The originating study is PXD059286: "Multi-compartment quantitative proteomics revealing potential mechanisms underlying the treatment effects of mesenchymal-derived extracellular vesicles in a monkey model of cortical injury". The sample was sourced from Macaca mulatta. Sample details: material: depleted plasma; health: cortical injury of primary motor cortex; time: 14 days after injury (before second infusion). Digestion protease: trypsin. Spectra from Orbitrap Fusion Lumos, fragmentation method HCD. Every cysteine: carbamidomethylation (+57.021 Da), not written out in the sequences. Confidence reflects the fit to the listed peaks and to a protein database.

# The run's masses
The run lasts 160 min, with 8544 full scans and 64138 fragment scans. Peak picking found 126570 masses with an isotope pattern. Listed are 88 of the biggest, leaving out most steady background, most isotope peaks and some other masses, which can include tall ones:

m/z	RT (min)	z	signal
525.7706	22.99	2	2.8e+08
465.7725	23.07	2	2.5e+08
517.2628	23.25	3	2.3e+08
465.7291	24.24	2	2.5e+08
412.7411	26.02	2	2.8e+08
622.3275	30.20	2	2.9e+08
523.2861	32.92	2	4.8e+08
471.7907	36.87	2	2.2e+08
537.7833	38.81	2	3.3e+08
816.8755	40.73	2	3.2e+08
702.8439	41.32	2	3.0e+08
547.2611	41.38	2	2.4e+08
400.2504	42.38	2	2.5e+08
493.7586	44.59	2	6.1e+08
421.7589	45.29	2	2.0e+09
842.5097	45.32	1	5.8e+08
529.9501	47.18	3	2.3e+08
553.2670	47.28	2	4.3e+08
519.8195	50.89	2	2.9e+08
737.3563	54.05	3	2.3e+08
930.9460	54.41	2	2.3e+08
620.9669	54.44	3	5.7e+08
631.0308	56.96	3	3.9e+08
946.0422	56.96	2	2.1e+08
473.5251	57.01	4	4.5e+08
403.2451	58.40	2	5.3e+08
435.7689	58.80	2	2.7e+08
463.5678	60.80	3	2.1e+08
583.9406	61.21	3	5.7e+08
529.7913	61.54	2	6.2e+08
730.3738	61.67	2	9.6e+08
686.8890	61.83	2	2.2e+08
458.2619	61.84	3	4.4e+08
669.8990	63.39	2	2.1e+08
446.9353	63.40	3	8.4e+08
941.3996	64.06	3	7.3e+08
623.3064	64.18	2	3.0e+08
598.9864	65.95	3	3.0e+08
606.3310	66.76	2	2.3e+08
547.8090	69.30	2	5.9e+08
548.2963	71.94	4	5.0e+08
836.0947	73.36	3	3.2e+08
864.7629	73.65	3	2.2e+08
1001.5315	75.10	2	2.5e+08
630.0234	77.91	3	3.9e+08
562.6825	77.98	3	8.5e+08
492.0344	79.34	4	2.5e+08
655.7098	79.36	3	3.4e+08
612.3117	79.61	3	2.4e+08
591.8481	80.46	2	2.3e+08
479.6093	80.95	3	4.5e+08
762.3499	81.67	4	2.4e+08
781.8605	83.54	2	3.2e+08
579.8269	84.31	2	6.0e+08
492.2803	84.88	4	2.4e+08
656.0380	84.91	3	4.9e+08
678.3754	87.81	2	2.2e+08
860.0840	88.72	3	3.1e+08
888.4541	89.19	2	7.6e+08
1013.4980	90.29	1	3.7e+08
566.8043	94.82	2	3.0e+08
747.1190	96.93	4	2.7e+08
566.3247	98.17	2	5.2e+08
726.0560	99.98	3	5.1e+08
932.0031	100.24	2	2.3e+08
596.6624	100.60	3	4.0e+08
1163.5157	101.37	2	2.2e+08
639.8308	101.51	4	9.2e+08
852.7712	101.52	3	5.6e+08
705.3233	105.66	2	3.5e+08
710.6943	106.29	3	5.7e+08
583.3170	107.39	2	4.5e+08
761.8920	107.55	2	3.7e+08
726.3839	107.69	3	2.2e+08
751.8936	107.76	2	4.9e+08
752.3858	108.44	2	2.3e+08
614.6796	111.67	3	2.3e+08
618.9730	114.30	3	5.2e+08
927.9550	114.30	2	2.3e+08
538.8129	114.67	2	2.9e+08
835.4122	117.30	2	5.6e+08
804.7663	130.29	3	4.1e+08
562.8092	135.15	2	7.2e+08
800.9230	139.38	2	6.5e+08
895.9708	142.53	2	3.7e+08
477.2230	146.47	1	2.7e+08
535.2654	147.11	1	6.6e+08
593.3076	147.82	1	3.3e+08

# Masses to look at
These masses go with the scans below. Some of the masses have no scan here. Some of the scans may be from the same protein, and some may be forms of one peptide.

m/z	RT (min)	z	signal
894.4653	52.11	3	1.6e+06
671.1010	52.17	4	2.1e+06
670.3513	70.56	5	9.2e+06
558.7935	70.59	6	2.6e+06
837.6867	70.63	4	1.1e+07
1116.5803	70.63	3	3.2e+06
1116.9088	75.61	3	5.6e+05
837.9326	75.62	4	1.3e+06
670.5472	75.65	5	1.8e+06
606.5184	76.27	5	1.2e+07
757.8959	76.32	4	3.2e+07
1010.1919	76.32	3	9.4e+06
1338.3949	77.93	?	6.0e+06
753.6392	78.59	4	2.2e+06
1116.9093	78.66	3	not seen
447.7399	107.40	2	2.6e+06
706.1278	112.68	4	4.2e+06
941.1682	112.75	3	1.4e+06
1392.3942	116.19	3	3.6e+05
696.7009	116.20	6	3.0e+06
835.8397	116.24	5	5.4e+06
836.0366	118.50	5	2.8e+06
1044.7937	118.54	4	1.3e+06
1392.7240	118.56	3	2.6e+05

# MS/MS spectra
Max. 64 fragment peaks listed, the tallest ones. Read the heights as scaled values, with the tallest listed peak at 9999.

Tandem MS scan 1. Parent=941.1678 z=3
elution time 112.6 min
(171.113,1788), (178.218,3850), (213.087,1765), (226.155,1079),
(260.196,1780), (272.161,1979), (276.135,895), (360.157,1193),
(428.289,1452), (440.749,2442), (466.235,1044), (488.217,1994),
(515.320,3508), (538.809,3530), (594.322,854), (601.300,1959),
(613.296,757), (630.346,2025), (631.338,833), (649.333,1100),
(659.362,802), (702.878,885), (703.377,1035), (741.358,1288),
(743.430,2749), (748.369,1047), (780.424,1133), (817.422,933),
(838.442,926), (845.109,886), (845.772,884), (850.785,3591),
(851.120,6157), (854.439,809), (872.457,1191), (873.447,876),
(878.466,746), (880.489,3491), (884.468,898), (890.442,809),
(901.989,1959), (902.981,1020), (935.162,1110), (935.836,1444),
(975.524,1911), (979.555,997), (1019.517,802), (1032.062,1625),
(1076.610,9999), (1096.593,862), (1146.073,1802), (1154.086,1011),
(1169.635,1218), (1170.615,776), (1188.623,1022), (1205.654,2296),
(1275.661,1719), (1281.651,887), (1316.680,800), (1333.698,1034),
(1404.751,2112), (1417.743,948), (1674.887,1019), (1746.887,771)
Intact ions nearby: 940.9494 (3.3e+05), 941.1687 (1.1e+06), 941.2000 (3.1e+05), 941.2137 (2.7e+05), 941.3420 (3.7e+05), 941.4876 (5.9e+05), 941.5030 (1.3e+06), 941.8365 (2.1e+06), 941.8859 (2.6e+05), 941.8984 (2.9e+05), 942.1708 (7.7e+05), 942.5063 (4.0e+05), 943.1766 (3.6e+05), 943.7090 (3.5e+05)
Explained peaks:
- b2, 171.113
- internal-PD, 213.087
- y2, 260.196
- b3, 272.161
- internal-FQ, 276.135
- internal-PDF, 360.157
- y4, 428.289
- y8 2+, 440.749
- b5-H2O, 466.235
- internal-PDFQ, 488.217
- y5, 515.320
- y10 2+, 538.809
- y11-H2O 2+, 594.322
- internal-PDFQL, 601.300
- b6-H2O, 613.296
- y6, 630.346
- b11 2+, 631.338
- internal-PVHLDS, 649.333
- y13 2+, 702.878
- y13 2+ isotope, 703.377
- b7-H2O, 741.358
- y7, 743.430
- internal-PDFQLF, 748.369
- y23 3+, 850.785
- y23 3+ isotope, 851.120
- b8-H2O, 854.439
- b8, 872.457
- b16 2+, 873.447
- y8, 880.489
- y24 3+, 884.468
- y17 2+, 901.989
- precursor-H2O 3+, 935.162
- y18 2+, 975.524
- y9, 979.555
- b9, 1019.517
- y19 2+, 1032.062
- y10, 1076.610
- b20 2+, 1096.593
- b21 2+, 1154.086
- y21 2+, 1169.635
- y11-NH3, 1188.623
- y11, 1205.654
- y23 2+, 1275.661
- b24 2+, 1281.651
- y12-NH3, 1316.680
- y12, 1333.698
- y13, 1404.751
- b13, 1417.743
- y16, 1674.887
Peptide call: LGTPDFQLFKNGVAQEPVHLDSPAIK
Certainty: 99%

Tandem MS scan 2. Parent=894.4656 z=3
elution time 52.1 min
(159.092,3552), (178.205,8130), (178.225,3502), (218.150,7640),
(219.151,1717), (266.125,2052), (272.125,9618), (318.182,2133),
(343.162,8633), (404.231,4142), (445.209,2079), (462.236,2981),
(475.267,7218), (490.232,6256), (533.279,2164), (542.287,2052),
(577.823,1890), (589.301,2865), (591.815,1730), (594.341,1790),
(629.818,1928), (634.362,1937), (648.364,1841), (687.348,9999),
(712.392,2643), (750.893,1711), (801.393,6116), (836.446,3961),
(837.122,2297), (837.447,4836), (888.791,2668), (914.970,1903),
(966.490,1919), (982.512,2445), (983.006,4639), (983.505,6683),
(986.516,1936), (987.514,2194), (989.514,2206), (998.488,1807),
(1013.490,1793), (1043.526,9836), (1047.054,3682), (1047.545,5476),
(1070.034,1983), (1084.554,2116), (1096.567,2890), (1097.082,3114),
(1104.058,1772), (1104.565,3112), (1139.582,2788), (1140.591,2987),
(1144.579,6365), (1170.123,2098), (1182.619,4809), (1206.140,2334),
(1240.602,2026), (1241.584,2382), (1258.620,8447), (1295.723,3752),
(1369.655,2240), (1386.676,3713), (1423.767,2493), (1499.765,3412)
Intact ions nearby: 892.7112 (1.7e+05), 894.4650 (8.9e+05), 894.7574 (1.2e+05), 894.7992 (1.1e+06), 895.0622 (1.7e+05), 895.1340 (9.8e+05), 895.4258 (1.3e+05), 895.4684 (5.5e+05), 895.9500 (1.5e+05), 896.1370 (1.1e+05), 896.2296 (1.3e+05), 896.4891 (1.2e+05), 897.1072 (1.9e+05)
Explained peaks:
- imm W, 159.092
- y2, 218.150
- y2 isotope, 219.151
- internal-HQ, 266.125
- b3, 272.125
- internal-VAF, 318.182
- b4, 343.162
- y3, 404.231
- a5, 462.236
- y4, 475.267
- b5, 490.232
- b10-H2O 2+, 533.279
- b10 2+, 542.287
- b6, 589.301
- b11 2+, 591.815
- y12 2+, 629.818
- b12 2+, 648.364
- y6, 687.348
- b13 2+, 712.392
- y7, 801.393
- b8-H2O, 836.446
- y23 3+, 837.122
- precursor-NH3 3+, 888.791
- b9, 982.512
- y18 2+, 983.006
- y18 2+ isotope, 983.505
- y9, 986.516
- y9 isotope, 987.514
- b19-NH3 2+, 989.514
- y10, 1043.526
- y19 2+, 1047.054
- b21 2+, 1104.058
- b21 2+ isotope, 1104.565
- b22 2+, 1139.582
- y11, 1144.579
- y21 2+, 1170.123
- b11, 1182.619
- y12-H2O, 1240.602
- y12-NH3, 1241.584
- y12, 1258.620
- b12, 1295.723
- y13-NH3, 1369.655
- y13, 1386.676
- b13, 1423.767
- y14, 1499.765
Peptide call: GDVAFVKHQTVLQNTGGKNPDAWAK
Certainty: 75%

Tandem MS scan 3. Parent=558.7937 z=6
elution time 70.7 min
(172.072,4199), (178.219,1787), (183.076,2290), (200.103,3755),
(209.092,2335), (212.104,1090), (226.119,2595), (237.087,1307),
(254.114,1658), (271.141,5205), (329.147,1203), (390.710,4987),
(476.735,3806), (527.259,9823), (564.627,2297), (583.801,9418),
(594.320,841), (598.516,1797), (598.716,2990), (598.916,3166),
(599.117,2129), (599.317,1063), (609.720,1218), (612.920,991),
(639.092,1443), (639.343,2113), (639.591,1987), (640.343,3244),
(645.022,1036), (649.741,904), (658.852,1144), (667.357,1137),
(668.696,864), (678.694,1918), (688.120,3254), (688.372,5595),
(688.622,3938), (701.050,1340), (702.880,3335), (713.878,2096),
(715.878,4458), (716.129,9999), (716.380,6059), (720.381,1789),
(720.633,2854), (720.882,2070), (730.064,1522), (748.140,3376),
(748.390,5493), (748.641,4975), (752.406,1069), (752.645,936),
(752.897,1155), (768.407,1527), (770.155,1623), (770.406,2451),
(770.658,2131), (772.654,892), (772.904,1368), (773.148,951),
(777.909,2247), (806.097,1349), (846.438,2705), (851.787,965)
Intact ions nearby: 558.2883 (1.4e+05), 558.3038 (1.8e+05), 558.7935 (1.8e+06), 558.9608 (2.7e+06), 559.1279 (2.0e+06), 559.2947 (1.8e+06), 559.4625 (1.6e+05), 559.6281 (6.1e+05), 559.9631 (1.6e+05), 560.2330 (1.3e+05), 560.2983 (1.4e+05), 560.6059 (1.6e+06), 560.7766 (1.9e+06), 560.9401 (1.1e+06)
Explained peaks:
- b2, 172.072
- b3-NH3, 254.114
- b3, 271.141
- internal-AQE, 329.147
- y6 2+, 390.710
- y8 2+, 476.735
- y9 2+, 527.259
- y14 3+, 564.627
- y10 2+, 583.801
- y11 2+, 640.343
- y16 3+, 645.022
- y17 3+, 668.696
- y18 3+, 701.050
- y12 2+, 713.878
- y19 3+, 730.064
- y20 3+, 768.407
- y13 2+, 777.909
- y21 3+, 806.097
- y14 2+, 846.438
- y22 3+, 851.787
Peptide call: NGVAQEPVHLDSPAIKHQFLLTGDTQGRYR
Certainty: 99%

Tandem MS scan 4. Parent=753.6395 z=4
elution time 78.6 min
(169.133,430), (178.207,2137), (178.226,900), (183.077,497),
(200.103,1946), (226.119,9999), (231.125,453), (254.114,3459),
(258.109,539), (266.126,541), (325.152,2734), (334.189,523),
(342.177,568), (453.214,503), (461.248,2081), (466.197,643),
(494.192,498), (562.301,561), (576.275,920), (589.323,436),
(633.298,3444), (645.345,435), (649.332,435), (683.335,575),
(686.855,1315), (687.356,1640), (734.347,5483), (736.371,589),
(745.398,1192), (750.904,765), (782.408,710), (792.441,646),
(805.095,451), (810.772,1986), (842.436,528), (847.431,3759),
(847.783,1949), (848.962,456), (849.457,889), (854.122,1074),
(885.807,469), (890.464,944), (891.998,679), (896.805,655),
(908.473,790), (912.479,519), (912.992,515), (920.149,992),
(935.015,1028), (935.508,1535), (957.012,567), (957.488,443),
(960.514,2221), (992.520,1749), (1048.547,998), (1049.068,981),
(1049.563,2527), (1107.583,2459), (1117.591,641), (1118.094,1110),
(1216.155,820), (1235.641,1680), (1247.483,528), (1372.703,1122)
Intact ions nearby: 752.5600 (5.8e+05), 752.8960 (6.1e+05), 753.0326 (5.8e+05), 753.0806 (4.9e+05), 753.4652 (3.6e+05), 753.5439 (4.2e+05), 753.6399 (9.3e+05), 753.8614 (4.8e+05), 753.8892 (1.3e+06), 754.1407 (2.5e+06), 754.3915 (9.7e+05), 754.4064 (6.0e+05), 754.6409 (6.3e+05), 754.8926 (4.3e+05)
Explained peaks:
- internal-AQ, 200.103
- a3, 226.119
- y4 2+, 231.125
- b3, 254.114
- internal-QE, 258.109
- internal-HQ, 266.126
- b4, 325.152
- internal-PVH, 334.189
- b5, 453.214
- y4, 461.248
- internal-PVHLD, 562.301
- y5, 576.275
- y6, 633.298
- internal-PVHLDS, 649.332
- y12 2+, 686.855
- y12 2+ isotope, 687.356
- y7, 734.347
- y20 3+, 745.398
- y13 2+, 750.904
- y22 3+, 810.772
- y8, 847.431
- y25 3+, 920.149
- y17 2+, 935.015
- y9, 960.514
- y18 2+, 992.520
- y19 2+, 1049.068
- y10, 1107.583
- y20 2+, 1117.591
- y20 2+ isotope, 1118.094
- y11, 1235.641
- y12, 1372.703
Peptide call: N(-nh3)GVAQEPVHLDSPAIKHQFLLTGDTQGR
Certainty: 60%
Close rivals: NGVAQ(-nh3)EPVHLDSPAIKHQFLLTGDTQGR, 10%
Positional isomers that this scan does not fully resolve.

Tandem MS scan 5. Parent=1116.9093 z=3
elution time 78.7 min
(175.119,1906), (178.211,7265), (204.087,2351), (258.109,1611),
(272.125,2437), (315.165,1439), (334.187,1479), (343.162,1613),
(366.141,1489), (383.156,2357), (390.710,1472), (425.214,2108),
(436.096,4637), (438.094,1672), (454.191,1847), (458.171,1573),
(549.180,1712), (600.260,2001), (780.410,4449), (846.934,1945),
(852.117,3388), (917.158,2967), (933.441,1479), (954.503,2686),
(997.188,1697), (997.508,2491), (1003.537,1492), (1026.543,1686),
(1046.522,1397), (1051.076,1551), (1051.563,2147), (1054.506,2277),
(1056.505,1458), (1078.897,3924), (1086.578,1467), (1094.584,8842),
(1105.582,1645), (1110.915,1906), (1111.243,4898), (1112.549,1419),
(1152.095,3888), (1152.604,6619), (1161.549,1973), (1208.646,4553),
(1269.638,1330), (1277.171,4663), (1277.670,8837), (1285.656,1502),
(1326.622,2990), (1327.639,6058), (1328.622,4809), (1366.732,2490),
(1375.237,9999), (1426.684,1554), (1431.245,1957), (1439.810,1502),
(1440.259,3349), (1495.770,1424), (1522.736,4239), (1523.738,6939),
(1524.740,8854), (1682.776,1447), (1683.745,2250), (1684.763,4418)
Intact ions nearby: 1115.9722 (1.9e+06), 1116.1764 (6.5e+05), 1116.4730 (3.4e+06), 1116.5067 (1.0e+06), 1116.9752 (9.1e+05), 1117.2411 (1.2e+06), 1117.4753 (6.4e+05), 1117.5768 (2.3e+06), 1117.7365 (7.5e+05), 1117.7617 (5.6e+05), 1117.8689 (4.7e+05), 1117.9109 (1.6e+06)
Explained peaks:
- y1, 175.119
- b3, 272.125
- a4, 315.165
- internal-PVH, 334.187
- b4, 343.162
- y6 2+, 390.710
- b5-NH3, 454.191
- b6, 600.260
- y6, 780.410
- b9, 933.441
- y27 3+, 1026.543
- b10, 1046.522
- y18 2+, 1051.076
- y19 2+, 1094.584
- precursor-H2O 3+, 1110.915
- precursor-NH3 3+, 1111.243
- y20 2+, 1152.095
- y20 2+ isotope, 1152.604
- b11, 1161.549
- y21 2+, 1208.646
- y22 2+, 1277.171
- y22 2+ isotope, 1277.670
- b13-H2O, 1327.639
- b13-NH3, 1328.622
- y24-NH3 2+, 1366.732
- y24 2+, 1375.237
- y25-NH3 2+, 1431.245
Peptide call: N(deam)GVAQEPVHLDSPAIKHQFLLTGDTQGRYR
Certainty: 85%

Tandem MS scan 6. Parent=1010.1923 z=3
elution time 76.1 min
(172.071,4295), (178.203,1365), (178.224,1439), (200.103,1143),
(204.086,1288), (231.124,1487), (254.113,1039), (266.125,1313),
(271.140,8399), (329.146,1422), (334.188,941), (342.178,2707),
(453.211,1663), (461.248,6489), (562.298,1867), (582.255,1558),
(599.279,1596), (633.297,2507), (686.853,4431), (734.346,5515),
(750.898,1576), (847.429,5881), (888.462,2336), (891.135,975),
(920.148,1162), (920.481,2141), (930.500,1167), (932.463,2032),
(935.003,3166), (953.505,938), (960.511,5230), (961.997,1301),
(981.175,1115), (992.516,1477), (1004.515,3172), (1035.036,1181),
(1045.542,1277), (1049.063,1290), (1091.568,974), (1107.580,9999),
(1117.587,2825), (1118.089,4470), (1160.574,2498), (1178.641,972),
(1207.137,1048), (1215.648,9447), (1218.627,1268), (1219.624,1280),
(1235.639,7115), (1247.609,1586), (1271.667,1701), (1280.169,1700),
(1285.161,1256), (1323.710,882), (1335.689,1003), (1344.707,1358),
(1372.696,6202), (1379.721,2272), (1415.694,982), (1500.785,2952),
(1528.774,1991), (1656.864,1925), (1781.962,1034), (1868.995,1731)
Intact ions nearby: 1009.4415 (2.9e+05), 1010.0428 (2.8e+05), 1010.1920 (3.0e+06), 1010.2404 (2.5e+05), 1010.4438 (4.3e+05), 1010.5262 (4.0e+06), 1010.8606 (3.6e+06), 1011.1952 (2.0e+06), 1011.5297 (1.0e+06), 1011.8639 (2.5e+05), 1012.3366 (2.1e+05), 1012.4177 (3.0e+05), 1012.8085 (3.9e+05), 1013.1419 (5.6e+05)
Compared with scan 3, the neutral mass is about 319.16 Da lighter. Recurring here: that scan's b2 and b3. Shifted by that mass, divided by the ion's charge: that scan's y6 2+ to 231.124 (y4 2+ here), y14 2+ to 686.853 (y12 2+ here).
Explained peaks:
- b2, 172.071
- internal-AQ, 200.103
- y4 2+, 231.124
- b3-NH3, 254.113
- internal-HQ, 266.125
- b3, 271.140
- internal-AQE, 329.146
- internal-PVH, 334.188
- b4, 342.178
- b5-NH3, 453.211
- y4, 461.248
- internal-PVHLD, 562.298
- b6-NH3, 582.255
- b6, 599.279
- y6, 633.297
- y12 2+, 686.853
- y7, 734.346
- y13 2+, 750.898
- y8, 847.429
- b17-H2O 2+, 888.462
- y25 3+, 920.148
- y25 3+ isotope, 920.481
- b9, 932.463
- y17 2+, 935.003
- y9, 960.511
- y18 2+, 992.516
- precursor-NH3 3+, 1004.515
- b19 2+, 1035.036
- b10, 1045.542
- y19 2+, 1049.063
- b20 2+, 1091.568
- y10, 1107.580
- y20 2+, 1117.587
- y20 2+ isotope, 1118.089
- b11, 1160.574
- y22-NH3 2+, 1207.137
- y22 2+, 1215.648
- y11, 1235.639
- b12, 1247.609
- y23-NH3 2+, 1271.667
- y23 2+, 1280.169
- y24-NH3 2+, 1335.689
- y12, 1372.696
- y25 2+, 1379.721
- b14, 1415.694
- y13, 1500.785
- b15, 1528.774
- b16, 1656.864
- y16, 1781.962
- y17, 1868.995
Peptide call: NGVAQEPVHLDSPAIKHQFLLTGDTQGR
Certainty: 99%

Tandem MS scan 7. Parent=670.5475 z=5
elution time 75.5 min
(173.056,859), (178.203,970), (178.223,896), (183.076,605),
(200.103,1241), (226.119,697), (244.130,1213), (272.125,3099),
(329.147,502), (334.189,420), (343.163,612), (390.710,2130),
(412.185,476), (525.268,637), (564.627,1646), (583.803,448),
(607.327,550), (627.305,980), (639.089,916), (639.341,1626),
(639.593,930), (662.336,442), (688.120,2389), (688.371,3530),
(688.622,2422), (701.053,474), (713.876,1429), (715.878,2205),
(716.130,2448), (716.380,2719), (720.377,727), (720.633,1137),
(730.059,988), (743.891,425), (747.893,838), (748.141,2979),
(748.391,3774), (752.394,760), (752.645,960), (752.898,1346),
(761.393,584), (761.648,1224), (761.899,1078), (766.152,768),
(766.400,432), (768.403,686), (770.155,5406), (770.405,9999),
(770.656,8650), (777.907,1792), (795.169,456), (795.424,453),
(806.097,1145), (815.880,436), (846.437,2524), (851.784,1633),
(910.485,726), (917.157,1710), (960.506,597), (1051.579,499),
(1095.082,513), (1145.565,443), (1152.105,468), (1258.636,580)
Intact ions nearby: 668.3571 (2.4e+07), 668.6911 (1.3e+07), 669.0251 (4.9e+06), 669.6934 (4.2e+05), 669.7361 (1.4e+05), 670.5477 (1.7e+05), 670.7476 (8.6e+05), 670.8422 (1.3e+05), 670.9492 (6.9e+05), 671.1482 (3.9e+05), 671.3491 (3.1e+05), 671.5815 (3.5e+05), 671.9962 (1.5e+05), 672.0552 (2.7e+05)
The same neutral mass as scan 5, at another charge, but 3 min earlier. Shared peaks include that scan's b3, b4, y6 2+ and y20 2+.
Explained peaks:
- b2, 173.056
- a3, 244.130
- b3, 272.125
- internal-AQE, 329.147
- internal-PVH, 334.189
- b4, 343.163
- y6 2+, 390.710
- y14 3+, 564.627
- y10 2+, 583.803
- y15 3+, 607.327
- y5-NH3, 662.336
- y18 3+, 701.053
- y12 2+, 713.876
- y19 3+, 730.059
- y20 3+, 768.403
- y13 2+, 777.907
- y21 3+, 806.097
- y14 2+, 846.437
- y22 3+, 851.784
- y15 2+, 910.485
- y24 3+, 917.157
- y20 2+, 1152.105
Peptide call: N(deam)GVAQEPVHLDSPAIKHQFLLTGDTQGRYR
Certainty: 98%

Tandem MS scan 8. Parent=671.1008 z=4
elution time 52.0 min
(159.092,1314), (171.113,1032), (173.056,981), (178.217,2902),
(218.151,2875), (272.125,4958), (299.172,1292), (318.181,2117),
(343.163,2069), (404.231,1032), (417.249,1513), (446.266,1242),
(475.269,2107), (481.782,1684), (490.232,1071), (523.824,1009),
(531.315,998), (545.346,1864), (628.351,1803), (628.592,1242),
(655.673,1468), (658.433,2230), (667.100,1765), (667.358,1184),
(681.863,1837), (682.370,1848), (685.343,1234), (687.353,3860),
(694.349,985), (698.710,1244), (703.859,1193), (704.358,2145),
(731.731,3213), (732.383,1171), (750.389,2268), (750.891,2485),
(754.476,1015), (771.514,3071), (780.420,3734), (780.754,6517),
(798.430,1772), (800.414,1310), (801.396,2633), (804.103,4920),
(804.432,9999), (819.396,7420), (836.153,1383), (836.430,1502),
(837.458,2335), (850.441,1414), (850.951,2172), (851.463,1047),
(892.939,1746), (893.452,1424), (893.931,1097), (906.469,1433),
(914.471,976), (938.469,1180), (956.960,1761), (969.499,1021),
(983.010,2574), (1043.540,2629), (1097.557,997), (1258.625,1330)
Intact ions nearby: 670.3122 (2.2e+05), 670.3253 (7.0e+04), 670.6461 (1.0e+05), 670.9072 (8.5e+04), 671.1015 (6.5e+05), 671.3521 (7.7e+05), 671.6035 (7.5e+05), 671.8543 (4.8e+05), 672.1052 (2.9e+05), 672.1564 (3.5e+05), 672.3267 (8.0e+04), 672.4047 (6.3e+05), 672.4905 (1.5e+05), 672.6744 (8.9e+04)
Explained peaks:
- imm W, 159.092
- b2, 173.056
- y2, 218.151
- b3, 272.125
- internal-VAF, 318.181
- b4, 343.163
- y3, 404.231
- internal-VAFV, 417.249
- y4, 475.269
- b5, 490.232
- y18 3+, 655.673
- y13-NH3 2+, 685.343
- y6, 687.353
- y14 2+, 750.389
- y14 2+ isotope, 750.891
- y21 3+, 780.420
- y21 3+ isotope, 780.754
- y7, 801.396
- y22 3+, 804.103
- y22 3+ isotope, 804.432
- y16 2+, 850.441
- y16 2+ isotope, 850.951
- y17 2+, 914.471
- y9-NH3, 969.499
- y18 2+, 983.010
- y10, 1043.540
- y12, 1258.625
Peptide call: GDVAFVKHQTVLQNTGGKNPDAWAK
Certainty: 75%

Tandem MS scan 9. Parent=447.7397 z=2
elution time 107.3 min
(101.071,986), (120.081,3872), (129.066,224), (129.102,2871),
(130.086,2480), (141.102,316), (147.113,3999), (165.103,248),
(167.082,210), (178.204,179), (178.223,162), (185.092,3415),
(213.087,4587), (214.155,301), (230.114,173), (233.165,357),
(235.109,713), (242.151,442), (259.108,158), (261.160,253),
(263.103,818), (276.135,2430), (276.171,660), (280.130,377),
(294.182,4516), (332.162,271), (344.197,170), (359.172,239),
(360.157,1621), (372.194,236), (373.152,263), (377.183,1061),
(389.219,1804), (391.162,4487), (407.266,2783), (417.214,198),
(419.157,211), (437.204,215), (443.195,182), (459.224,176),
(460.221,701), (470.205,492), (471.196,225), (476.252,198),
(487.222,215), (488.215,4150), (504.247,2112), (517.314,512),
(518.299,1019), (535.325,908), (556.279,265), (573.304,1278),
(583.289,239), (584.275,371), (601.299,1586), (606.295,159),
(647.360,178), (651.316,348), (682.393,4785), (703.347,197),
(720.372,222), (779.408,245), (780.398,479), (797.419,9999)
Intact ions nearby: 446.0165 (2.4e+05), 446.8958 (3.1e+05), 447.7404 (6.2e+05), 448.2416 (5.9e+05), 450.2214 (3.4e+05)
Explained peaks:
- imm Q, 101.071
- imm F, 120.081
- y1-H2O, 129.102
- y1-NH3, 130.086
- y1, 147.113
- a2, 185.092
- b2, 213.087
- internal-QL-CO, 214.155
- internal-LF-CO, 233.165
- internal-DF-CO, 235.109
- internal-QL, 242.151
- internal-LF, 261.160
- internal-DF, 263.103
- internal-FQ, 276.135
- y2-H2O, 276.171
- y2, 294.182
- a3, 332.162
- b3, 360.157
- internal-FQL, 389.219
- internal-DFQ, 391.162
- y3, 407.266
- a4, 460.221
- b4-H2O, 470.205
- b4, 488.215
- internal-DFQL, 504.247
- y4-H2O, 517.314
- y4-NH3, 518.299
- y4, 535.325
- a5, 573.304
- b5-H2O, 583.289
- b5-NH3, 584.275
- b5, 601.299
- y5, 682.393
- y6-H2O, 779.408
- y6-NH3, 780.398
- y6, 797.419
Peptide call: PDFQLFK
Certainty: 99%

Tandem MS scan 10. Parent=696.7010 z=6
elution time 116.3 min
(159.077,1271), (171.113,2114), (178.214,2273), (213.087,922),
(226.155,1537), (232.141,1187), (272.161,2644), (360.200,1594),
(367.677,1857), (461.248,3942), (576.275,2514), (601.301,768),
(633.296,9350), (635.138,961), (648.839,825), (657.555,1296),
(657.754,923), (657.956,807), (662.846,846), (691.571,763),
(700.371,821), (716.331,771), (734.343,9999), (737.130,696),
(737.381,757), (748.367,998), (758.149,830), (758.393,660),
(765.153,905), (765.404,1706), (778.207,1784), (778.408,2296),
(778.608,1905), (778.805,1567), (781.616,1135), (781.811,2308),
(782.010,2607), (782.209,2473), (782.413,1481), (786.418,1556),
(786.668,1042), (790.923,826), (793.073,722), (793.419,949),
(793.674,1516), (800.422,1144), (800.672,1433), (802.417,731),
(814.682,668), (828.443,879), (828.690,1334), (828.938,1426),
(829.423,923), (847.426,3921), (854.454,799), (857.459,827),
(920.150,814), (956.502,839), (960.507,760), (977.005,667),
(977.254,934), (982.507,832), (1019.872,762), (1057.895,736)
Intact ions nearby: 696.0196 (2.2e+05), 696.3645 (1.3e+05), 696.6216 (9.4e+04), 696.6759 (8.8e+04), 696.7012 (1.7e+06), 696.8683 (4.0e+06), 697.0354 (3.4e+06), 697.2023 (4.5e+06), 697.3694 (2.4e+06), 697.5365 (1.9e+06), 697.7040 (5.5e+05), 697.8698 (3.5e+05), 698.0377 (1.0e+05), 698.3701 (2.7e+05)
Against scan 6, the neutral mass is about 1146.61 Da heavier. Recurring here: that scan's y4, y6, y7, y8, y9 and y25 3+.
Explained peaks:
- internal-GT, 159.077
- b2, 171.113
- internal-PD, 213.087
- y2, 232.141
- b3, 272.161
- y3, 360.200
- y7 2+, 367.677
- y4, 461.248
- y5, 576.275
- internal-PDFQL, 601.301
- y6, 633.296
- b13-H2O 2+, 700.371
- y7-H2O, 716.331
- y7, 734.343
- internal-PDFQLF, 748.367
- y8-H2O, 829.423
- y8, 847.426
- y25 3+, 920.150
- y9, 960.507
Peptide call: LGTPDFQLFKNGVAQEPVHLDSPAIKHQFLLTGDTQGR
Certainty: 90%

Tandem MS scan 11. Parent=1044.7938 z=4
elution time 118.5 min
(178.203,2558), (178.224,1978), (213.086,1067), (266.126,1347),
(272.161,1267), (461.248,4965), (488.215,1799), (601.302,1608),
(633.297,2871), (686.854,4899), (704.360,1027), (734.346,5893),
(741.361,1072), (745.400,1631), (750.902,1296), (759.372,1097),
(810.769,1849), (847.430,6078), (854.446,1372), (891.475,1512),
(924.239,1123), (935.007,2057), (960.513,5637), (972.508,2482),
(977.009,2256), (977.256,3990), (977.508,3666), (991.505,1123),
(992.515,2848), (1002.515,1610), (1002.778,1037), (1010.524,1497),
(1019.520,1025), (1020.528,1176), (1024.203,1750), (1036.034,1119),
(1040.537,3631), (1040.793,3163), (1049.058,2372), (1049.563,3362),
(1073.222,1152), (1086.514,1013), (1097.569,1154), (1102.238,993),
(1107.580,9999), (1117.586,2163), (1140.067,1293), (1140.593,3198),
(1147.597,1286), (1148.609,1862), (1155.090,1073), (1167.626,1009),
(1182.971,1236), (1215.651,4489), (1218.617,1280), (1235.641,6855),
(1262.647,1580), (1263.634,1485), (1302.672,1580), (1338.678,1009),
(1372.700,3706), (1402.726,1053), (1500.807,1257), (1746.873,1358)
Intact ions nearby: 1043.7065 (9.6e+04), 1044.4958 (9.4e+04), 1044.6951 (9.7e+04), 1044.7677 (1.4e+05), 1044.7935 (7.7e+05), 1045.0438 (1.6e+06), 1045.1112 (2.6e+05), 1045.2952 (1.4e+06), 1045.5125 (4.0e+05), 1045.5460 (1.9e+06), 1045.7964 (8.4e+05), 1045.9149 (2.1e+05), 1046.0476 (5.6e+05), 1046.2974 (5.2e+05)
Against scan 10, this peptide measures about 0.98 Da heavier. Recurring here: that scan's b3, y4, y6, y7, y8 and y9.
Explained peaks:
- internal-PD, 213.086
- internal-HQ, 266.126
- b3, 272.161
- y4, 461.248
- internal-PDFQ, 488.215
- internal-PDFQL, 601.302
- y6, 633.297
- y12 2+, 686.854
- y7, 734.346
- b7-H2O, 741.361
- y13 2+, 750.902
- b7, 759.372
- y22 3+, 810.769
- y8, 847.430
- b8-H2O, 854.446
- y17 2+, 935.007
- y9, 960.513
- y35 4+, 977.009
- y35 4+ isotope, 977.256
- y35 4+ 2nd isotope, 977.508
- y18 2+, 992.515
- y28 3+, 1010.524
- b9, 1019.520
- b9 isotope, 1020.528
- b19 2+, 1040.537
- y19 2+, 1049.058
- y19 2+ isotope, 1049.563
- y30 3+, 1102.238
- y10, 1107.580
- y20 2+, 1117.586
- y22 2+, 1215.651
- y11-NH3, 1218.617
- y11, 1235.641
- b11, 1262.647
- b25 2+, 1338.678
- y12, 1372.700
- b26 2+, 1402.726
- y13, 1500.807
- b16, 1746.873
Peptide call: LGTPDFQLFKN(deam)GVAQEPVHLDSPAIKHQFLLTGDTQGR
Certainty: 95%

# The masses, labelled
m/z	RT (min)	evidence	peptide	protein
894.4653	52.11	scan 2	GDVAFVKHQTVLQNTGGKNPDAWAK (uncertain)	-
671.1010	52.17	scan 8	GDVAFVKHQTVLQNTGGKNPDAWAK (uncertain)	-
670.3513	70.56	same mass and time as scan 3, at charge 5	NGVAQEPVHLDSPAIKHQFLLTGDTQGRYR	A1BG
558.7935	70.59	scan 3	NGVAQEPVHLDSPAIKHQFLLTGDTQGRYR	A1BG
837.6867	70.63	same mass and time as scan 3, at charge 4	NGVAQEPVHLDSPAIKHQFLLTGDTQGRYR	A1BG
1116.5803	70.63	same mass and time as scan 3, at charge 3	NGVAQEPVHLDSPAIKHQFLLTGDTQGRYR	A1BG
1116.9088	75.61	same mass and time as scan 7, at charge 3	N(deam)GVAQEPVHLDSPAIKHQFLLTGDTQGRYR	A1BG
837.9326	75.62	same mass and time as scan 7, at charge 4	N(deam)GVAQEPVHLDSPAIKHQFLLTGDTQGRYR	A1BG
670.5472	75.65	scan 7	N(deam)GVAQEPVHLDSPAIKHQFLLTGDTQGRYR	A1BG
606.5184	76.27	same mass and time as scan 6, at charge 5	NGVAQEPVHLDSPAIKHQFLLTGDTQGR	A1BG
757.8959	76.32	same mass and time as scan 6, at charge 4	NGVAQEPVHLDSPAIKHQFLLTGDTQGR	A1BG
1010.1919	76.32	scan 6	NGVAQEPVHLDSPAIKHQFLLTGDTQGR	A1BG
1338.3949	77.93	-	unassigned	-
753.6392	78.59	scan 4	N(-nh3)GVAQEPVHLDSPAIKHQFLLTGDTQGR (uncertain)	A1BG, if the peptide is right
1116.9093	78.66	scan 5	N(deam)GVAQEPVHLDSPAIKHQFLLTGDTQGRYR	A1BG
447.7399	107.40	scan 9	PDFQLFK	A1BG
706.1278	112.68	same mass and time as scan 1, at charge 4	LGTPDFQLFKNGVAQEPVHLDSPAIK	A1BG
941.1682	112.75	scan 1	LGTPDFQLFKNGVAQEPVHLDSPAIK	A1BG
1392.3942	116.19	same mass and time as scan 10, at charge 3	LGTPDFQLFKNGVAQEPVHLDSPAIKHQFLLTGDTQGR	A1BG
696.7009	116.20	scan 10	LGTPDFQLFKNGVAQEPVHLDSPAIKHQFLLTGDTQGR	A1BG
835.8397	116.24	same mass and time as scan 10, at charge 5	LGTPDFQLFKNGVAQEPVHLDSPAIKHQFLLTGDTQGR	A1BG
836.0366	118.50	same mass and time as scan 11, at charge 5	LGTPDFQLFKN(deam)GVAQEPVHLDSPAIKHQFLLTGDTQGR	A1BG
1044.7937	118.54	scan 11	LGTPDFQLFKN(deam)GVAQEPVHLDSPAIKHQFLLTGDTQGR	A1BG
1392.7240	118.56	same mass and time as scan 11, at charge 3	LGTPDFQLFKN(deam)GVAQEPVHLDSPAIKHQFLLTGDTQGR	A1BG

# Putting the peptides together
- Scans 1, 3, 5, 6, 7, 9, 10 and 11: 5 peptides of Alpha-1-B glycoprotein (A1BG, F7FJQ0). These scans cover residues 101-140 of its 549 residues. Scan 4 may belong here too.